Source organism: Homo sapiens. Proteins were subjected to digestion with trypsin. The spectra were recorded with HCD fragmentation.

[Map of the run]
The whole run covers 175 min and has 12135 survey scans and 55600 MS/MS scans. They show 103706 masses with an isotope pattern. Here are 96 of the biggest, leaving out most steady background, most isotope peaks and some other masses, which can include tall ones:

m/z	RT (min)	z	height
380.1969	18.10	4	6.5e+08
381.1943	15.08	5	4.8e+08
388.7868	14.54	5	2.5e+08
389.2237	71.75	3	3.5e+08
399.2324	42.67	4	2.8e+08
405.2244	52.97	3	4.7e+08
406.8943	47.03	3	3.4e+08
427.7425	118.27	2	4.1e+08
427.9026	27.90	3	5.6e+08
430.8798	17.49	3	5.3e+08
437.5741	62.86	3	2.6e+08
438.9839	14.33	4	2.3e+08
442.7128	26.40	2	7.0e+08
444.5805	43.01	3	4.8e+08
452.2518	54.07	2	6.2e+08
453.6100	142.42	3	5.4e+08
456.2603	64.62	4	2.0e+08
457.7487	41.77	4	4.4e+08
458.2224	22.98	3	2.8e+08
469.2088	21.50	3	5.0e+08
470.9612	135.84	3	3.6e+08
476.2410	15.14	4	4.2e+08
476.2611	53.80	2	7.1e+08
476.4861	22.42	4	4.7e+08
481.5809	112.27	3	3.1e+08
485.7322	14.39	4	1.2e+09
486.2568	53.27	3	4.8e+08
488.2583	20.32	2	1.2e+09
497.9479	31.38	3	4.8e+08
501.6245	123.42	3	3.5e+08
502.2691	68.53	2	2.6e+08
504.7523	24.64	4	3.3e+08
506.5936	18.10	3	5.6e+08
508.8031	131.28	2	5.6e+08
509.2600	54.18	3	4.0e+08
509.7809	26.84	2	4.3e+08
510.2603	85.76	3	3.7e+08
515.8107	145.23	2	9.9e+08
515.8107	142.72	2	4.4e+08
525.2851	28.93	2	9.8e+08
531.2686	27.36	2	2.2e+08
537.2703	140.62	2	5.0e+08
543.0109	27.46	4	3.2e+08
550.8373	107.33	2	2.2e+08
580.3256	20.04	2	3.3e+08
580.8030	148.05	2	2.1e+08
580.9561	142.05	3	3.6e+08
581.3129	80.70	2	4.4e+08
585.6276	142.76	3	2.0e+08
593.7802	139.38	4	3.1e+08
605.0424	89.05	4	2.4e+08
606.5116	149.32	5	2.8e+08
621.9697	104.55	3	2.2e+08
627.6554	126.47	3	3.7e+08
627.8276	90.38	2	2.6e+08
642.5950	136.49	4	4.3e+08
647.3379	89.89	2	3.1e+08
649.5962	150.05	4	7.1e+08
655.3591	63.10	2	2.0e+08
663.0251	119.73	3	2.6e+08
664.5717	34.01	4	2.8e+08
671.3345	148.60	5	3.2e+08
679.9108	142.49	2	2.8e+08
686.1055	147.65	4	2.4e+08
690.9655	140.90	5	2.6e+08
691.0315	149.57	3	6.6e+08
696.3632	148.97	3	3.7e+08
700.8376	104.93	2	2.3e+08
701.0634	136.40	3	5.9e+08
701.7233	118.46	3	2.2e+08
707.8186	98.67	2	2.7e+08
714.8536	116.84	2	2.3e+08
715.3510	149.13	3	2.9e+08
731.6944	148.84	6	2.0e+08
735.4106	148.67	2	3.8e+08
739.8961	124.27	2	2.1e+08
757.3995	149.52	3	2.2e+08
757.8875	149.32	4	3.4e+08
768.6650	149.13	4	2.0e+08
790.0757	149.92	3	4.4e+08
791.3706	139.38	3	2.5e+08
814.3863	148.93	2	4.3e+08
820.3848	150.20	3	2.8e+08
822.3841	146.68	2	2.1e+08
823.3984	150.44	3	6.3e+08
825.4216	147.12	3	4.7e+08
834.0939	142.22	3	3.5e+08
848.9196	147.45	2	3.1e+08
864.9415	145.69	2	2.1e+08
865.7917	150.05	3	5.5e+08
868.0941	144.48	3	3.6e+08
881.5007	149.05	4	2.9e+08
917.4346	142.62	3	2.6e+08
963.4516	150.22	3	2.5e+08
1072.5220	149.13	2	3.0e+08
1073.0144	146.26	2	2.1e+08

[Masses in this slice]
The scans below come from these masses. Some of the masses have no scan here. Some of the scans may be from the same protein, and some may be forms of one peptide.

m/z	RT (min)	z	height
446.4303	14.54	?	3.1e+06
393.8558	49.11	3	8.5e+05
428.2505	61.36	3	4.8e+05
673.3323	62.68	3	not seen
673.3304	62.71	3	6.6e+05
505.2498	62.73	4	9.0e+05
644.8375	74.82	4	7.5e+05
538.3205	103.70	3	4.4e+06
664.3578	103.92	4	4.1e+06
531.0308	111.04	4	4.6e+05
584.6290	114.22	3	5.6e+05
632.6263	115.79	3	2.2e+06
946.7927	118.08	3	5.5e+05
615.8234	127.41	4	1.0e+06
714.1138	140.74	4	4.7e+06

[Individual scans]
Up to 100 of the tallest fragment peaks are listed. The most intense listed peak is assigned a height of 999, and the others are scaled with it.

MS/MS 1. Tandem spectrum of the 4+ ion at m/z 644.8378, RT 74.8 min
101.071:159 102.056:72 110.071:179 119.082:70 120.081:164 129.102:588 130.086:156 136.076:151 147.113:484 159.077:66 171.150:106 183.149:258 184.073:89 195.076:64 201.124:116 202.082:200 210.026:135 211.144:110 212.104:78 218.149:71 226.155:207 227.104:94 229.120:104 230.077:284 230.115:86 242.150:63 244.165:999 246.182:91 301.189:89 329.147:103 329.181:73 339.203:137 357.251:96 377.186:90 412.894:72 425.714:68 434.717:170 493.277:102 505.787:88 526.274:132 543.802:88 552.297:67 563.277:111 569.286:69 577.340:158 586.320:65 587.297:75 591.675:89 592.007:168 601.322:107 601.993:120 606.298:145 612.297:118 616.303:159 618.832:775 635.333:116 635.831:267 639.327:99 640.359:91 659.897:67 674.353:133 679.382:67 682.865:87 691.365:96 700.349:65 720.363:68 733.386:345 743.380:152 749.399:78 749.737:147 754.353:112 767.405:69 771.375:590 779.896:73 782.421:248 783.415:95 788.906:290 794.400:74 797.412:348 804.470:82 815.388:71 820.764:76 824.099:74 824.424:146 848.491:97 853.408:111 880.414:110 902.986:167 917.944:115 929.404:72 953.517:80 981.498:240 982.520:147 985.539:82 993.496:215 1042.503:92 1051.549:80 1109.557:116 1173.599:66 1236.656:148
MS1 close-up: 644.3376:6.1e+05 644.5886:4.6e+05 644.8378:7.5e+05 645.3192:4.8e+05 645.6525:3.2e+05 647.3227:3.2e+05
Call: NDVQRSAPIQTQPEARPEAELPK as its M+2 isotope
Reliability: confident, 99%
Fragment assignments:
- immonium Q, 101.071
- immonium E, 102.056
- y1-H2O, 129.102
- y1-NH3, 130.086
- y1, 147.113
- int(SA), 159.077
- int(PI-CO), 183.149
- a2, 202.082
- int(PI), 211.144
- int(QT-H2O), 212.104
- y2-H2O, 226.155
- int(PE), 227.104
- b2, 230.077
- int(QT), 230.115
- int(IQ), 242.150
- y2, 244.165
- b3, 329.147
- int(PIQ), 339.203
- y3, 357.251
- b7-H2O(2+), 377.186
- y11(3+), 412.894
- b8-H2O(2+), 425.714
- b8(2+), 434.717
- y9(2+), 505.787
- y16(3+), 601.993
- y11(2+), 618.832
- y12-NH3(2+), 674.353
- y12(2+), 682.865
- b6, 700.349
- y13(2+), 733.386
- a7, 743.380
- y20(3+), 749.399
- y20(3+) isotope, 749.737
- b7-NH3, 754.353
- b7, 771.375
- y21(3+), 782.421
- y7, 783.415
- y14-NH3(2+), 788.906
- y14(2+), 797.412
- y22(3+), 820.764
- a9, 953.517
- b9, 981.498
- b10, 1109.557
- y11, 1236.656

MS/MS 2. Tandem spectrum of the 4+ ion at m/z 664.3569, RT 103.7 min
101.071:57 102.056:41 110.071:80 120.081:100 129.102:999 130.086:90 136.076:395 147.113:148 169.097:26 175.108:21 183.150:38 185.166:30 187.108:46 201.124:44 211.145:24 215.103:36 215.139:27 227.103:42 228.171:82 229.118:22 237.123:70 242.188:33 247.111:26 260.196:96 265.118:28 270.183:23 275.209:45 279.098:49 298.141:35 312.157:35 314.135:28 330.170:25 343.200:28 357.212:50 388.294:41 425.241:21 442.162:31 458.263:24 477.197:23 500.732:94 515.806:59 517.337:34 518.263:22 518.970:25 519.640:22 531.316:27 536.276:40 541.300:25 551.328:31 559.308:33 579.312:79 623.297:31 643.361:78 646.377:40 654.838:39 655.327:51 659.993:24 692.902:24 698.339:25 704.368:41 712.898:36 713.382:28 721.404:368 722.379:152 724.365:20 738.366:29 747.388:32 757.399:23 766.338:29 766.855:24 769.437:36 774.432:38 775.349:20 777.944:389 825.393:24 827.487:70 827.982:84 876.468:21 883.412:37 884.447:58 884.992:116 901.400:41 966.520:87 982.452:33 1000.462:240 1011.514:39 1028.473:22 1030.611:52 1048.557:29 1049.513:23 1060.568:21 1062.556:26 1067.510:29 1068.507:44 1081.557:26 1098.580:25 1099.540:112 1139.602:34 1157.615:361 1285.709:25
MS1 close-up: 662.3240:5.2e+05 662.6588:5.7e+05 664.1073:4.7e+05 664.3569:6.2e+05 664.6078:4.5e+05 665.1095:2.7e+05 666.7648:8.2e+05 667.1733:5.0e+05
Call: VKETTYYDVLGVKPNATQEELKK as its M+1 isotope
Reliability: fairly confident, 90%
Fragment assignments:
- immonium Q, 101.071
- immonium E, 102.056
- y1-H2O, 129.102
- y1-NH3, 130.086
- immonium Y, 136.076
- y1, 147.113
- int(DV-CO), 187.108
- b2-NH3, 211.145
- int(DV), 215.103
- b2, 228.171
- int(TY-CO), 237.123
- int(LK), 242.188
- int(TY), 265.118
- int(VLG), 270.183
- y2, 275.209
- int(YD), 279.098
- b3, 357.212
- y3, 388.294
- int(YYD), 442.162
- b4, 458.263
- b8(2+), 500.732
- y4, 517.337
- y14(3+), 518.970
- a5, 531.316
- b5-H2O, 541.300
- b5, 559.308
- y10(2+), 579.312
- y11(2+), 643.361
- y5, 646.377
- y12(2+), 692.902
- b6-H2O, 704.368
- y13-NH3(2+), 712.898
- y13(2+), 721.404
- b6, 722.379
- y6-NH3, 757.399
- y14-NH3(2+), 769.437
- y6, 774.432
- y14(2+), 777.944
- y15(2+), 827.487
- y15(2+) isotope, 827.982
- y16-NH3(2+), 876.468
- y16(2+), 884.992
- y17(2+), 966.520
- b8-H2O, 982.452
- b8, 1000.462
- y9, 1060.568
- y19(2+), 1098.580
- b9, 1099.540
- y10-H2O, 1139.602
- y10, 1157.615
- y11, 1285.709

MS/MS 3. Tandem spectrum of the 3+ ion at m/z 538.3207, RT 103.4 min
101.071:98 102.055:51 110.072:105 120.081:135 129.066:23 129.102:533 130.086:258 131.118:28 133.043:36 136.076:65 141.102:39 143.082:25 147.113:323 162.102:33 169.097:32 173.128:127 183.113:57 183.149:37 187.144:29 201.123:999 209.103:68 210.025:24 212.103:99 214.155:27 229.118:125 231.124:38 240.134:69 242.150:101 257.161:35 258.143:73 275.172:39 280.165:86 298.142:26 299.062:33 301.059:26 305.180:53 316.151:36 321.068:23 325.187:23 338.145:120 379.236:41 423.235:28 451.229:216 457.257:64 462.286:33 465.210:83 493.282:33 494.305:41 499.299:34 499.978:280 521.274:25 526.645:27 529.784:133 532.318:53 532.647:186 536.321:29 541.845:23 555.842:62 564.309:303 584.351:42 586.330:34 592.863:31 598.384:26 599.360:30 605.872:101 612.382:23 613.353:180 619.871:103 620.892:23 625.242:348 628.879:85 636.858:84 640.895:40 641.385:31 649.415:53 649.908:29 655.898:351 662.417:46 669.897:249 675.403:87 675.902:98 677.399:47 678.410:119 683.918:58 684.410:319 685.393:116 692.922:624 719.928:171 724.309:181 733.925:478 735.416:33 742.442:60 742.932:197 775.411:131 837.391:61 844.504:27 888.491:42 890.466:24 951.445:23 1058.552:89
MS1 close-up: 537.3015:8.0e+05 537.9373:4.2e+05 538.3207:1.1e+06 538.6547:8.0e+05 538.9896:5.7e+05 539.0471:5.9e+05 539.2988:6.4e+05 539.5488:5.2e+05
Call: DLSLTRAARLQLQK
Reliability: fairly confident, 90%
Fragment assignments:
- immonium Q, 101.071
- y1-H2O, 129.102
- y1-NH3, 130.086
- y1, 147.113
- a2, 201.123
- b2, 229.118
- y2-H2O, 257.161
- y2-NH3, 258.143
- y2, 275.172
- b3-H2O, 298.142
- b3, 316.151
- y12(3+), 462.286
- y13(3+), 499.978
- p-H2O(3+), 532.318
- p-NH3(3+), 532.647
- y10-NH3(2+), 584.351
- y10(2+), 592.863
- b11(2+), 613.353
- y11-NH3(2+), 640.895
- b12(2+), 669.897
- y12-H2O(2+), 683.918
- y12-NH3(2+), 684.410
- y12(2+), 692.922
- b13(2+), 733.925

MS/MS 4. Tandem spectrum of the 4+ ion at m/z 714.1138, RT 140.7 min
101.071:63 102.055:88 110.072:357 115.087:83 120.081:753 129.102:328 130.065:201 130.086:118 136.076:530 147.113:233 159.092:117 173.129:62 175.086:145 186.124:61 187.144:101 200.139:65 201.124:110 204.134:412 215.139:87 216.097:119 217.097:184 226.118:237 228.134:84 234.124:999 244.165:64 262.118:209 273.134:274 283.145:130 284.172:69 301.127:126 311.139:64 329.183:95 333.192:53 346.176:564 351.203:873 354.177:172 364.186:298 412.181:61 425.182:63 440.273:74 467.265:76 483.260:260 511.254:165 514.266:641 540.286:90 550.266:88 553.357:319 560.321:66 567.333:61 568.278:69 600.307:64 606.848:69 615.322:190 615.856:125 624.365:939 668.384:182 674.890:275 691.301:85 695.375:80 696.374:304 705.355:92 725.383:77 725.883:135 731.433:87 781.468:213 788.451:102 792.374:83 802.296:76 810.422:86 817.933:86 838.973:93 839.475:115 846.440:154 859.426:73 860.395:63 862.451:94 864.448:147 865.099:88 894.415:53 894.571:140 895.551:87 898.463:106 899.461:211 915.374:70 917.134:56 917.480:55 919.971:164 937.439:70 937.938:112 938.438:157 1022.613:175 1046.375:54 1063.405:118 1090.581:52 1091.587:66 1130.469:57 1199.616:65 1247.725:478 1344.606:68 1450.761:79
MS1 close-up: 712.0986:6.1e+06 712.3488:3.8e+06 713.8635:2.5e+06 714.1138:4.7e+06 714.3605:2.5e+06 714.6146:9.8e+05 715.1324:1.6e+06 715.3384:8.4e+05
Call: NFYNEHEEITNLTPQQLIDLRHK as its M+1 isotope
Reliability: confident, 99%
Fragment assignments:
- immonium Q, 101.071
- immonium E, 102.055
- immonium H, 110.072
- immonium F, 120.081
- y1-H2O, 129.102
- y1-NH3, 130.086
- immonium Y, 136.076
- y1, 147.113
- a2, 234.124
- b2, 262.118
- y2, 284.172
- int(ITN), 329.183
- int(PQQ), 354.177
- b3, 425.182
- y3, 440.273
- int(PQQL), 467.265
- y4, 553.357
- y10-NH3(2+), 615.856
- y10(2+), 624.365
- y5, 668.384
- y11(2+), 674.890
- int(PQQLID), 695.375
- int(PQQLID) isotope, 696.374
- y12(2+), 731.433
- y6, 781.468
- y13(2+), 788.451
- y14(2+), 838.973
- y14(2+) isotope, 839.475
- y21(3+), 864.448
- y8, 1022.613
- b8, 1063.405
- y10, 1247.725

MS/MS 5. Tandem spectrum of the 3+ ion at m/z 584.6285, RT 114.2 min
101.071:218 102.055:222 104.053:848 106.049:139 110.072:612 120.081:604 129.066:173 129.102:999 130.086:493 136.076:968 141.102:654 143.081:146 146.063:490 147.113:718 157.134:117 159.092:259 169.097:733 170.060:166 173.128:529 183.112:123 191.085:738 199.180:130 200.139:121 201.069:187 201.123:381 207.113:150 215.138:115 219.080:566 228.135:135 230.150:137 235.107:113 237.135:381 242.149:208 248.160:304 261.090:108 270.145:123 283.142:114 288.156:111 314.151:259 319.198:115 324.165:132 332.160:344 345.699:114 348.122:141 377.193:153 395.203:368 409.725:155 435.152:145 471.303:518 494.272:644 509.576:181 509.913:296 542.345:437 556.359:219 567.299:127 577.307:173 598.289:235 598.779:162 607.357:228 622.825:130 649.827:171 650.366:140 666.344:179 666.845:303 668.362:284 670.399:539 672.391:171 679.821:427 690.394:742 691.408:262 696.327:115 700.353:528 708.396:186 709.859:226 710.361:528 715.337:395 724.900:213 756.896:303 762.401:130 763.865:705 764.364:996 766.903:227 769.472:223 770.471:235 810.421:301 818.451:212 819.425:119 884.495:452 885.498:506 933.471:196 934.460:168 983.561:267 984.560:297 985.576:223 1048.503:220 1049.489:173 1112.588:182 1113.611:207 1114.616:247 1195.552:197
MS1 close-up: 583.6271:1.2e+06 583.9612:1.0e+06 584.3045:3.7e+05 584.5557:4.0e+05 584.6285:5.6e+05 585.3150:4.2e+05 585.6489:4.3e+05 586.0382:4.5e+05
Call: MSLSSMEVDVQAPRAK as its M+3 isotope
Reliability: confident, 99%
Fragment assignments:
- immonium Q, 101.071
- immonium E, 102.055
- immonium M, 104.053
- y1-H2O, 129.102
- y1-NH3, 130.086
- y1, 147.113
- a2, 191.085
- y2-H2O, 200.139
- b2-H2O, 201.069
- y2-NH3, 201.123
- b2, 219.080
- int(SLS-H2O), 270.145
- int(SLS), 288.156
- b3-H2O, 314.151
- b3, 332.160
- int(SME), 348.122
- int(SSME), 435.152
- y4, 471.303
- y5, 542.345
- y6, 670.399
- y13-H2O(2+), 700.353
- y14-H2O(2+), 756.896
- y7, 769.472
- y7 isotope, 770.471
- y8, 884.495
- y8 isotope, 885.498
- y9, 983.561
- y9 isotope, 984.560

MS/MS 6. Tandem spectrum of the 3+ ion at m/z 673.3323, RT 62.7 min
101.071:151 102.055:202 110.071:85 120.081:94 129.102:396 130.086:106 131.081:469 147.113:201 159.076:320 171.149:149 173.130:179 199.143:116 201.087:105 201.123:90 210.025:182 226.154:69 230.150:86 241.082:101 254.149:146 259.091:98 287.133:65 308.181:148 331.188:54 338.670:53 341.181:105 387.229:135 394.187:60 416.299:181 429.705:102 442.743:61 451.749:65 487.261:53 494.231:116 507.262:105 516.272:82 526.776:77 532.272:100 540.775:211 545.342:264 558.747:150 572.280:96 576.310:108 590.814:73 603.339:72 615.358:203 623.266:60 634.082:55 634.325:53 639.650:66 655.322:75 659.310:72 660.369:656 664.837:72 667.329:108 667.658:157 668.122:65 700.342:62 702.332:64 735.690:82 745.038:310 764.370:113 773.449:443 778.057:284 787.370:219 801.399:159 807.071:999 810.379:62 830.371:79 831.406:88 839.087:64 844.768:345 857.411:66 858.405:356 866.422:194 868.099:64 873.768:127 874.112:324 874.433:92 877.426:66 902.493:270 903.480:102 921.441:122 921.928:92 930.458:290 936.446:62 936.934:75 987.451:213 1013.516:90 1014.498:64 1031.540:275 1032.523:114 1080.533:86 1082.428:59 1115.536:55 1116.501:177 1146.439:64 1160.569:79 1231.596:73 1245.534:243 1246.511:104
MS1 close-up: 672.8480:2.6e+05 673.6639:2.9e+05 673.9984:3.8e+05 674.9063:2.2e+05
Call: SAQERSQAEEEIDEIRK
Reliability: confident, 99%
Fragment assignments:
- immonium Q, 101.071
- immonium E, 102.055
- y1-H2O, 129.102
- y1-NH3, 130.086
- a2, 131.081
- y1, 147.113
- b2, 159.076
- int(AE), 201.087
- int(EE-H2O), 241.082
- int(EE), 259.091
- b3, 287.133
- y6(2+), 387.229
- b7(2+), 394.187
- y3, 416.299
- b8(2+), 429.705
- y7-H2O(2+), 442.743
- y7(2+), 451.749
- b9(2+), 494.231
- y8-H2O(2+), 507.262
- y8(2+), 516.272
- y4, 545.342
- b10(2+), 558.747
- b5, 572.280
- b11(2+), 623.266
- b6, 659.310
- y5, 660.369
- p-H2O(3+), 667.329
- p-NH3(3+), 667.658
- y6, 773.449
- b7, 787.370
- y14-H2O(2+), 857.411
- b8, 858.405
- y14(2+), 866.422
- y7, 902.493
- y15-H2O(2+), 921.441
- y15-NH3(2+), 921.928
- y15(2+), 930.458
- b16(2+), 936.446
- b9, 987.451
- y8-H2O, 1013.516
- y8-NH3, 1014.498
- y8, 1031.540
- b10, 1116.501
- y9, 1160.569
- y10, 1231.596
- b11, 1245.534

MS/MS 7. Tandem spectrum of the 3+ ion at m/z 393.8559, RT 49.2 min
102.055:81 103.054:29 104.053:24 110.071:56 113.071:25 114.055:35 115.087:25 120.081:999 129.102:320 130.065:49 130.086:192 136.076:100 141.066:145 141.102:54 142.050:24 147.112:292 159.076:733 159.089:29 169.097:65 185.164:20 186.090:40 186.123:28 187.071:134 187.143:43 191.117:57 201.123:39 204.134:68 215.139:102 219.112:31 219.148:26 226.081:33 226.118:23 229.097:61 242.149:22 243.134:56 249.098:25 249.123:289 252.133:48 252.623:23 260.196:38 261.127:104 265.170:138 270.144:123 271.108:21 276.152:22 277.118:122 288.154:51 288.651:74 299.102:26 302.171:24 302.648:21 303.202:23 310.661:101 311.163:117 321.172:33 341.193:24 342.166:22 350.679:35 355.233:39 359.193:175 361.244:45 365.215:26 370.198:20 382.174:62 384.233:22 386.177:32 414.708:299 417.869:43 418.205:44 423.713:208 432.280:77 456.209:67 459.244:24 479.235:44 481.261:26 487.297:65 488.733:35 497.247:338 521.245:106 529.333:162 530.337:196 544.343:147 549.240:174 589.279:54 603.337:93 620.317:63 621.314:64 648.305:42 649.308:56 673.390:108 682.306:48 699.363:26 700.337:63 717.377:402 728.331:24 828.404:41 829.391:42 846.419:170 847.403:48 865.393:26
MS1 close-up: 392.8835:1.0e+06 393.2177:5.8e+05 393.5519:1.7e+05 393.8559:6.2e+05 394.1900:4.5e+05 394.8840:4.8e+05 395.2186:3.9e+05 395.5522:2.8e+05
Call: DAFENGRWGK
Reliability: confident, 99%
Fragment assignments:
- immonium E, 102.055
- immonium F, 120.081
- y1-H2O, 129.102
- y1-NH3, 130.086
- y1, 147.112
- a2, 159.076
- immonium W, 159.089
- y2-H2O, 186.123
- b2, 187.071
- int(AF-CO), 191.117
- y2, 204.134
- int(AF), 219.112
- int(FE-CO), 249.123
- int(FE), 277.118
- y5(2+), 302.171
- y6-NH3(2+), 350.679
- y6(2+), 359.193
- y7-H2O(2+), 414.708
- y7(2+), 423.713
- y8-NH3(2+), 488.733
- y8(2+), 497.247
- y5, 603.337
- y6, 717.377
- y7-H2O, 828.404
- y7-NH3, 829.391
- y7, 846.419

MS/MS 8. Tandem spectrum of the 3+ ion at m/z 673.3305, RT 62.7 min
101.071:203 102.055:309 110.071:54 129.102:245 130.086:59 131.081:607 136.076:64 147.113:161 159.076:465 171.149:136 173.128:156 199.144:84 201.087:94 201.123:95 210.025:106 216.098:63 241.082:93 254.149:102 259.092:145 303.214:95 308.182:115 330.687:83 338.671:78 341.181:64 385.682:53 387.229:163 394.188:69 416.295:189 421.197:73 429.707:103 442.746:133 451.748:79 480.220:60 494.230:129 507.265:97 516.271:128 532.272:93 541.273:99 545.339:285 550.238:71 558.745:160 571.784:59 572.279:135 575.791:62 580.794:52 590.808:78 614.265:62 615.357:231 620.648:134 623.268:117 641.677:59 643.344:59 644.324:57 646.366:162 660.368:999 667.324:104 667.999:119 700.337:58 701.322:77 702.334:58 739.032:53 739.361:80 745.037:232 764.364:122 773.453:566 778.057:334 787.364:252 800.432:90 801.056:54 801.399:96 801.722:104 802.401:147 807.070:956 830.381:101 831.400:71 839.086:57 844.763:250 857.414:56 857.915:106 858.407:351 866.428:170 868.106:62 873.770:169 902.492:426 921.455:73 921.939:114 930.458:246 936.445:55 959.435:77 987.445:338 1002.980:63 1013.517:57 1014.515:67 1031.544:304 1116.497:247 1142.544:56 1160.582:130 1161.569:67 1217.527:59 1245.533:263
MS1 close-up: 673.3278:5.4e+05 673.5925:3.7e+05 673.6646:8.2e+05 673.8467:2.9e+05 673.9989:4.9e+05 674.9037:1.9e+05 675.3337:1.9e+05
The same precursor as scan 6 and at about the same time. Recurring here: that scan's y6(2+), y7, y7(2+), y8, y8(2+), y9, y14(2+) and y15(2+).
Call: SAQERSQAEEEIDEIRK
Reliability: confident, 99%
Fragment assignments:
- immonium Q, 101.071
- immonium E, 102.055
- y1-H2O, 129.102
- y1-NH3, 130.086
- a2, 131.081
- y1, 147.113
- b2, 159.076
- int(AE), 201.087
- int(SQ), 216.098
- int(EE-H2O), 241.082
- int(EE), 259.092
- y2, 303.214
- y5(2+), 330.687
- y6(2+), 387.229
- b7(2+), 394.188
- y3, 416.295
- b8-NH3(2+), 421.197
- b8(2+), 429.707
- y7-H2O(2+), 442.746
- y7(2+), 451.748
- b9(2+), 494.230
- y8-H2O(2+), 507.265
- y8(2+), 516.271
- y4, 545.339
- b10-NH3(2+), 550.238
- b10(2+), 558.745
- y9-H2O(2+), 571.784
- b5, 572.279
- y9(2+), 580.794
- b11-H2O(2+), 614.265
- b11(2+), 623.268
- y5-NH3, 643.344
- y16(3+), 644.324
- y5, 660.368
- p-H2O(3+), 667.324
- y6, 773.453
- b7, 787.364
- y14-H2O(2+), 857.414
- y14-NH3(2+), 857.915
- b8, 858.407
- y14(2+), 866.428
- y7, 902.492
- y15-H2O(2+), 921.455
- y15-NH3(2+), 921.939
- y15(2+), 930.458
- b16(2+), 936.445
- b9, 987.445
- y8-H2O, 1013.517
- y8-NH3, 1014.515
- y8, 1031.544
- b10, 1116.497
- y9, 1160.582
- b11, 1245.533

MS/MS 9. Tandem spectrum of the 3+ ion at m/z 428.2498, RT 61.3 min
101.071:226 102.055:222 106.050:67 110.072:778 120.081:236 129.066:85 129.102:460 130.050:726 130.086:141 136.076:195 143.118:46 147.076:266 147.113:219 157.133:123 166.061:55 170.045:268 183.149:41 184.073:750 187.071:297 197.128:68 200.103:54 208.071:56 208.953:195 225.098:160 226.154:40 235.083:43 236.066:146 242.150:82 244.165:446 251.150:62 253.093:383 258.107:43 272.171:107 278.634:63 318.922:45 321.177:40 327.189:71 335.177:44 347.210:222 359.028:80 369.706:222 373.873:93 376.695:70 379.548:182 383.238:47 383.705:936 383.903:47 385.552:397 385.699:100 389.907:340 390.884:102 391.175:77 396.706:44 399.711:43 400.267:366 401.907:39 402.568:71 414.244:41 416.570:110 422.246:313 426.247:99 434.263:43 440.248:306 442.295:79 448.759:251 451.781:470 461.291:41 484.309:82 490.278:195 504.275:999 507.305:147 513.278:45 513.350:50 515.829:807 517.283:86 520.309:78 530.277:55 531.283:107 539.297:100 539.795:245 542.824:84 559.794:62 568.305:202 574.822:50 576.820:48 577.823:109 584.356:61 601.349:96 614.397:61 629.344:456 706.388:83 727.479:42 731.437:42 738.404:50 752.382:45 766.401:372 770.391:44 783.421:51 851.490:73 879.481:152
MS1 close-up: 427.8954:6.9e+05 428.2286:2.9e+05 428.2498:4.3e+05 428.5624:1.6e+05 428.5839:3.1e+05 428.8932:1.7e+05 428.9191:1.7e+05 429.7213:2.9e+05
Call: DHFRLTIPRK
Reliability: confident, 99%
Fragment assignments:
- immonium H, 110.072
- immonium F, 120.081
- y1-H2O, 129.102
- y1-NH3, 130.086
- y1, 147.113
- a2, 225.098
- b2-H2O, 235.083
- b2, 253.093
- b4(2+), 278.634
- b5(2+), 335.177
- b6-H2O(2+), 376.695
- y3-NH3, 383.238
- b6(2+), 385.699
- y9(3+), 389.907
- y3, 400.267
- p-H2O(3+), 422.246
- y7(2+), 442.295
- y4, 513.350
- y8(2+), 515.829
- y9(2+), 584.356
- y5, 614.397
- y6, 727.479
- b6-H2O, 752.382
- b6, 770.391

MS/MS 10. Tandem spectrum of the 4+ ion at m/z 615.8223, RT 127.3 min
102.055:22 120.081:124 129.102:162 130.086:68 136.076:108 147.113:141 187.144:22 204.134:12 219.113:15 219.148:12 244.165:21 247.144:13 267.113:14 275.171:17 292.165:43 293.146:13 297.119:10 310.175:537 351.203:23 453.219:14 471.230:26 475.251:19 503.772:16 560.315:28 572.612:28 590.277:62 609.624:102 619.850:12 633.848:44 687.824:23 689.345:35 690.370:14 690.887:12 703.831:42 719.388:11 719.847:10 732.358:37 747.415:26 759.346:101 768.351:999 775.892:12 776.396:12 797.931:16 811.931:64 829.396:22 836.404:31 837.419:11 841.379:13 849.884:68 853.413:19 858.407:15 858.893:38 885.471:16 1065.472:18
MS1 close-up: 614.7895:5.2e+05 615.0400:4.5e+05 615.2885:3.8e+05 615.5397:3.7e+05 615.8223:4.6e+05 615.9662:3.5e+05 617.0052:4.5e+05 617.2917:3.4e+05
Call: RTVRMPHQLFIGGEFVDAEGAK as its M+2 isotope
Reliability: fairly confident, 90%
Fragment assignments:
- immonium E, 102.055
- immonium F, 120.081
- y1-H2O, 129.102
- y1-NH3, 130.086
- y1, 147.113
- y3, 275.171
- y5, 475.251
- b8(2+), 503.772
- b9(2+), 560.315
- y6, 590.277
- b10(2+), 633.848
- y7, 689.345
- b13(2+), 747.415
- b14(2+), 811.931
- b15(2+), 885.471

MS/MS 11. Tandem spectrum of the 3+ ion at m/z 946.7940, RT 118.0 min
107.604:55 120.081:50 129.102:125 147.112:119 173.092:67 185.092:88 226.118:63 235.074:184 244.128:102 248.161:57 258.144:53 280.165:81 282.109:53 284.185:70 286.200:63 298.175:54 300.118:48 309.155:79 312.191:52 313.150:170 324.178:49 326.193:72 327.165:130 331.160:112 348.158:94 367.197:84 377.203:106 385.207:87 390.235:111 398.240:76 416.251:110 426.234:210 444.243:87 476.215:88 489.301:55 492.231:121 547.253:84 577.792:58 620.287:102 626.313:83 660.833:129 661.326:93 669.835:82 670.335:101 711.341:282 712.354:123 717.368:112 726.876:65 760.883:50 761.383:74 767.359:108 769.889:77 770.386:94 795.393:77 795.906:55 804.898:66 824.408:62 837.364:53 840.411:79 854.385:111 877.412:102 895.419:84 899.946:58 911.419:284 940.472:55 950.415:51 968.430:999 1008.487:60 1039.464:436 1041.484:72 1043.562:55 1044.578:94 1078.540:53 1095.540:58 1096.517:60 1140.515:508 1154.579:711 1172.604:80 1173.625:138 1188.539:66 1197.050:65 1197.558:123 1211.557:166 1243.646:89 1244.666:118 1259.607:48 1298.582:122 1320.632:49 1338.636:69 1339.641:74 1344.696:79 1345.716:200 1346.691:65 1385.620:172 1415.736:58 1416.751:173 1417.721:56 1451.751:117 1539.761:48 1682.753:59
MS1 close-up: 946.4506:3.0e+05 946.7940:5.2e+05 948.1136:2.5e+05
Call: SGVSLPQRDVDPSLSSATAGGSFQDTEK as its M+2 isotope
Reliability: confident, 99%
Fragment assignments:
- immonium F, 120.081
- y1-H2O, 129.102
- y1, 147.112
- int(AT), 173.092
- int(PS), 185.092
- b3-H2O, 226.118
- b3, 244.128
- y2-H2O, 258.144
- int(SLP-H2O), 280.165
- int(DPS-H2O), 282.109
- int(SLP), 298.175
- int(DPS), 300.118
- b4-H2O, 313.150
- b4, 331.160
- y3, 377.203
- int(PSLS), 385.207
- a5, 416.251
- b5-H2O, 426.234
- b5, 444.243
- y4, 492.231
- b11(2+), 577.792
- y5, 620.287
- b12(2+), 626.313
- b13-H2O(2+), 660.833
- b13-NH3(2+), 661.326
- b13(2+), 669.835
- b13(2+) isotope, 670.335
- int(PQRDVD), 711.341
- b14-H2O(2+), 717.368
- b15-H2O(2+), 760.883
- b15-NH3(2+), 761.383
- y6, 767.359
- b15(2+), 769.889
- b15(2+) isotope, 770.386
- b16-NH3(2+), 804.898
- y7-NH3, 837.364
- b17-NH3(2+), 840.411
- y7, 854.385
- y8, 911.419
- b9, 940.472
- y9-H2O, 950.415
- y9, 968.430
- y10, 1039.464
- y11, 1140.515
- b11, 1154.579
- y23-NH3(2+), 1188.539
- y23(2+), 1197.050
- y23(2+) isotope, 1197.558
- y12, 1211.557
- y13, 1298.582
- b13-H2O, 1320.632
- y14, 1385.620
- b14, 1451.751

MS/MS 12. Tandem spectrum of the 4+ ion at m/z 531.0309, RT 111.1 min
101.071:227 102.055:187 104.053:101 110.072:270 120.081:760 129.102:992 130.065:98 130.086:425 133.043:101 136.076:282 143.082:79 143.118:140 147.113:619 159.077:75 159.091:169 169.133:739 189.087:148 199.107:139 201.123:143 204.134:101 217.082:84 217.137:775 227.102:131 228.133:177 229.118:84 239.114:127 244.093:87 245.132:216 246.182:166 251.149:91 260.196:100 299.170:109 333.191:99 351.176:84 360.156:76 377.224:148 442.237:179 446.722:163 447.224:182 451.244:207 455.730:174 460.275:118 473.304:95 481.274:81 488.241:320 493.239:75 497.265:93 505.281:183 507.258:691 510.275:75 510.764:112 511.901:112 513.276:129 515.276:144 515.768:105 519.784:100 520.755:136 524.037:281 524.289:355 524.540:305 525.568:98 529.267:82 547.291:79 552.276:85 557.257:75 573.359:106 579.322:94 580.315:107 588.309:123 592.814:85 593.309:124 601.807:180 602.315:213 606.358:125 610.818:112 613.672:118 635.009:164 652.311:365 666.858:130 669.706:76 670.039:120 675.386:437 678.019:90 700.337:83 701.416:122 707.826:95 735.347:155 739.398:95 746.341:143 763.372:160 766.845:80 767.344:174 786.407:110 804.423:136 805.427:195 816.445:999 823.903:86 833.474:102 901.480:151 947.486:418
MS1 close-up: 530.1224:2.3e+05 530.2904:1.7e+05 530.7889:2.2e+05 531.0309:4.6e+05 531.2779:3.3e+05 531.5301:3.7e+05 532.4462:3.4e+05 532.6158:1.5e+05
Call: QSYRDLKEVTPEGLQMVK
Reliability: confident, 99%
Fragment assignments:
- a1, 101.071
- immonium E, 102.055
- immonium M, 104.053
- y1-H2O, 129.102
- y1-NH3, 130.086
- immonium Y, 136.076
- y1, 147.113
- y2, 246.182
- int(GLQ), 299.170
- y3, 377.224
- y8-H2O(2+), 442.237
- y8(2+), 451.244
- y4, 505.281
- b8(2+), 510.764
- b10-H2O(2+), 601.807
- b10(2+), 610.818
- y6, 675.386
- b6-NH3, 746.341
- b6, 763.372
- y7, 804.423
- y8, 901.480

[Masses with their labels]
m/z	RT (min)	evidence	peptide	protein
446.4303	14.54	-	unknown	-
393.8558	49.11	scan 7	DAFENGRWGK	ALDH1L1
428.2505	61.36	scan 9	DHFRLTIPRK	MYO6
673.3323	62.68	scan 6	SAQERSQAEEEIDEIRK	FKBP15
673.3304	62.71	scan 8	SAQERSQAEEEIDEIRK	FKBP15
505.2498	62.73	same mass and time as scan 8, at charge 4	SAQERSQAEEEIDEIRK	FKBP15
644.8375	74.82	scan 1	NDVQRSAPIQTQPEARPEAELPK as its M+2 isotope	AHNAK2
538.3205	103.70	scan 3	DLSLTRAARLQLQK	CRTC1
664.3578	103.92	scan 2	VKETTYYDVLGVKPNATQEELKK as its M+1 isotope	DNAJA1
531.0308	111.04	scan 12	QSYRDLKEVTPEGLQMVK	PAICS
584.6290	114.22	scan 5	MSLSSMEVDVQAPRAK as its M+3 isotope	AHNAK2
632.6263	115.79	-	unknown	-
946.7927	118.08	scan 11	SGVSLPQRDVDPSLSSATAGGSFQDTEK as its M+2 isotope	AHNAK2
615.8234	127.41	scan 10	RTVRMPHQLFIGGEFVDAEGAK as its M+2 isotope	ALDH1L1
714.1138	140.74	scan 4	NFYNEHEEITNLTPQQLIDLRHK as its M+1 isotope	DDX42

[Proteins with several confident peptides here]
- Scans 1, 5 and 11: 3 peptides of Protein AHNAK2 (AHNAK2, Q8IVF2). These scans cover residues 794-809, 5036-5063 and 5667-5689 of its 5795 residues.
- Scans 7 and 10: 2 peptides of Cytosolic 10-formyltetrahydrofolate dehydrogenase (ALDH1L1, O75891). These scans cover residues 416-437 and 470-479 of its 902 residues.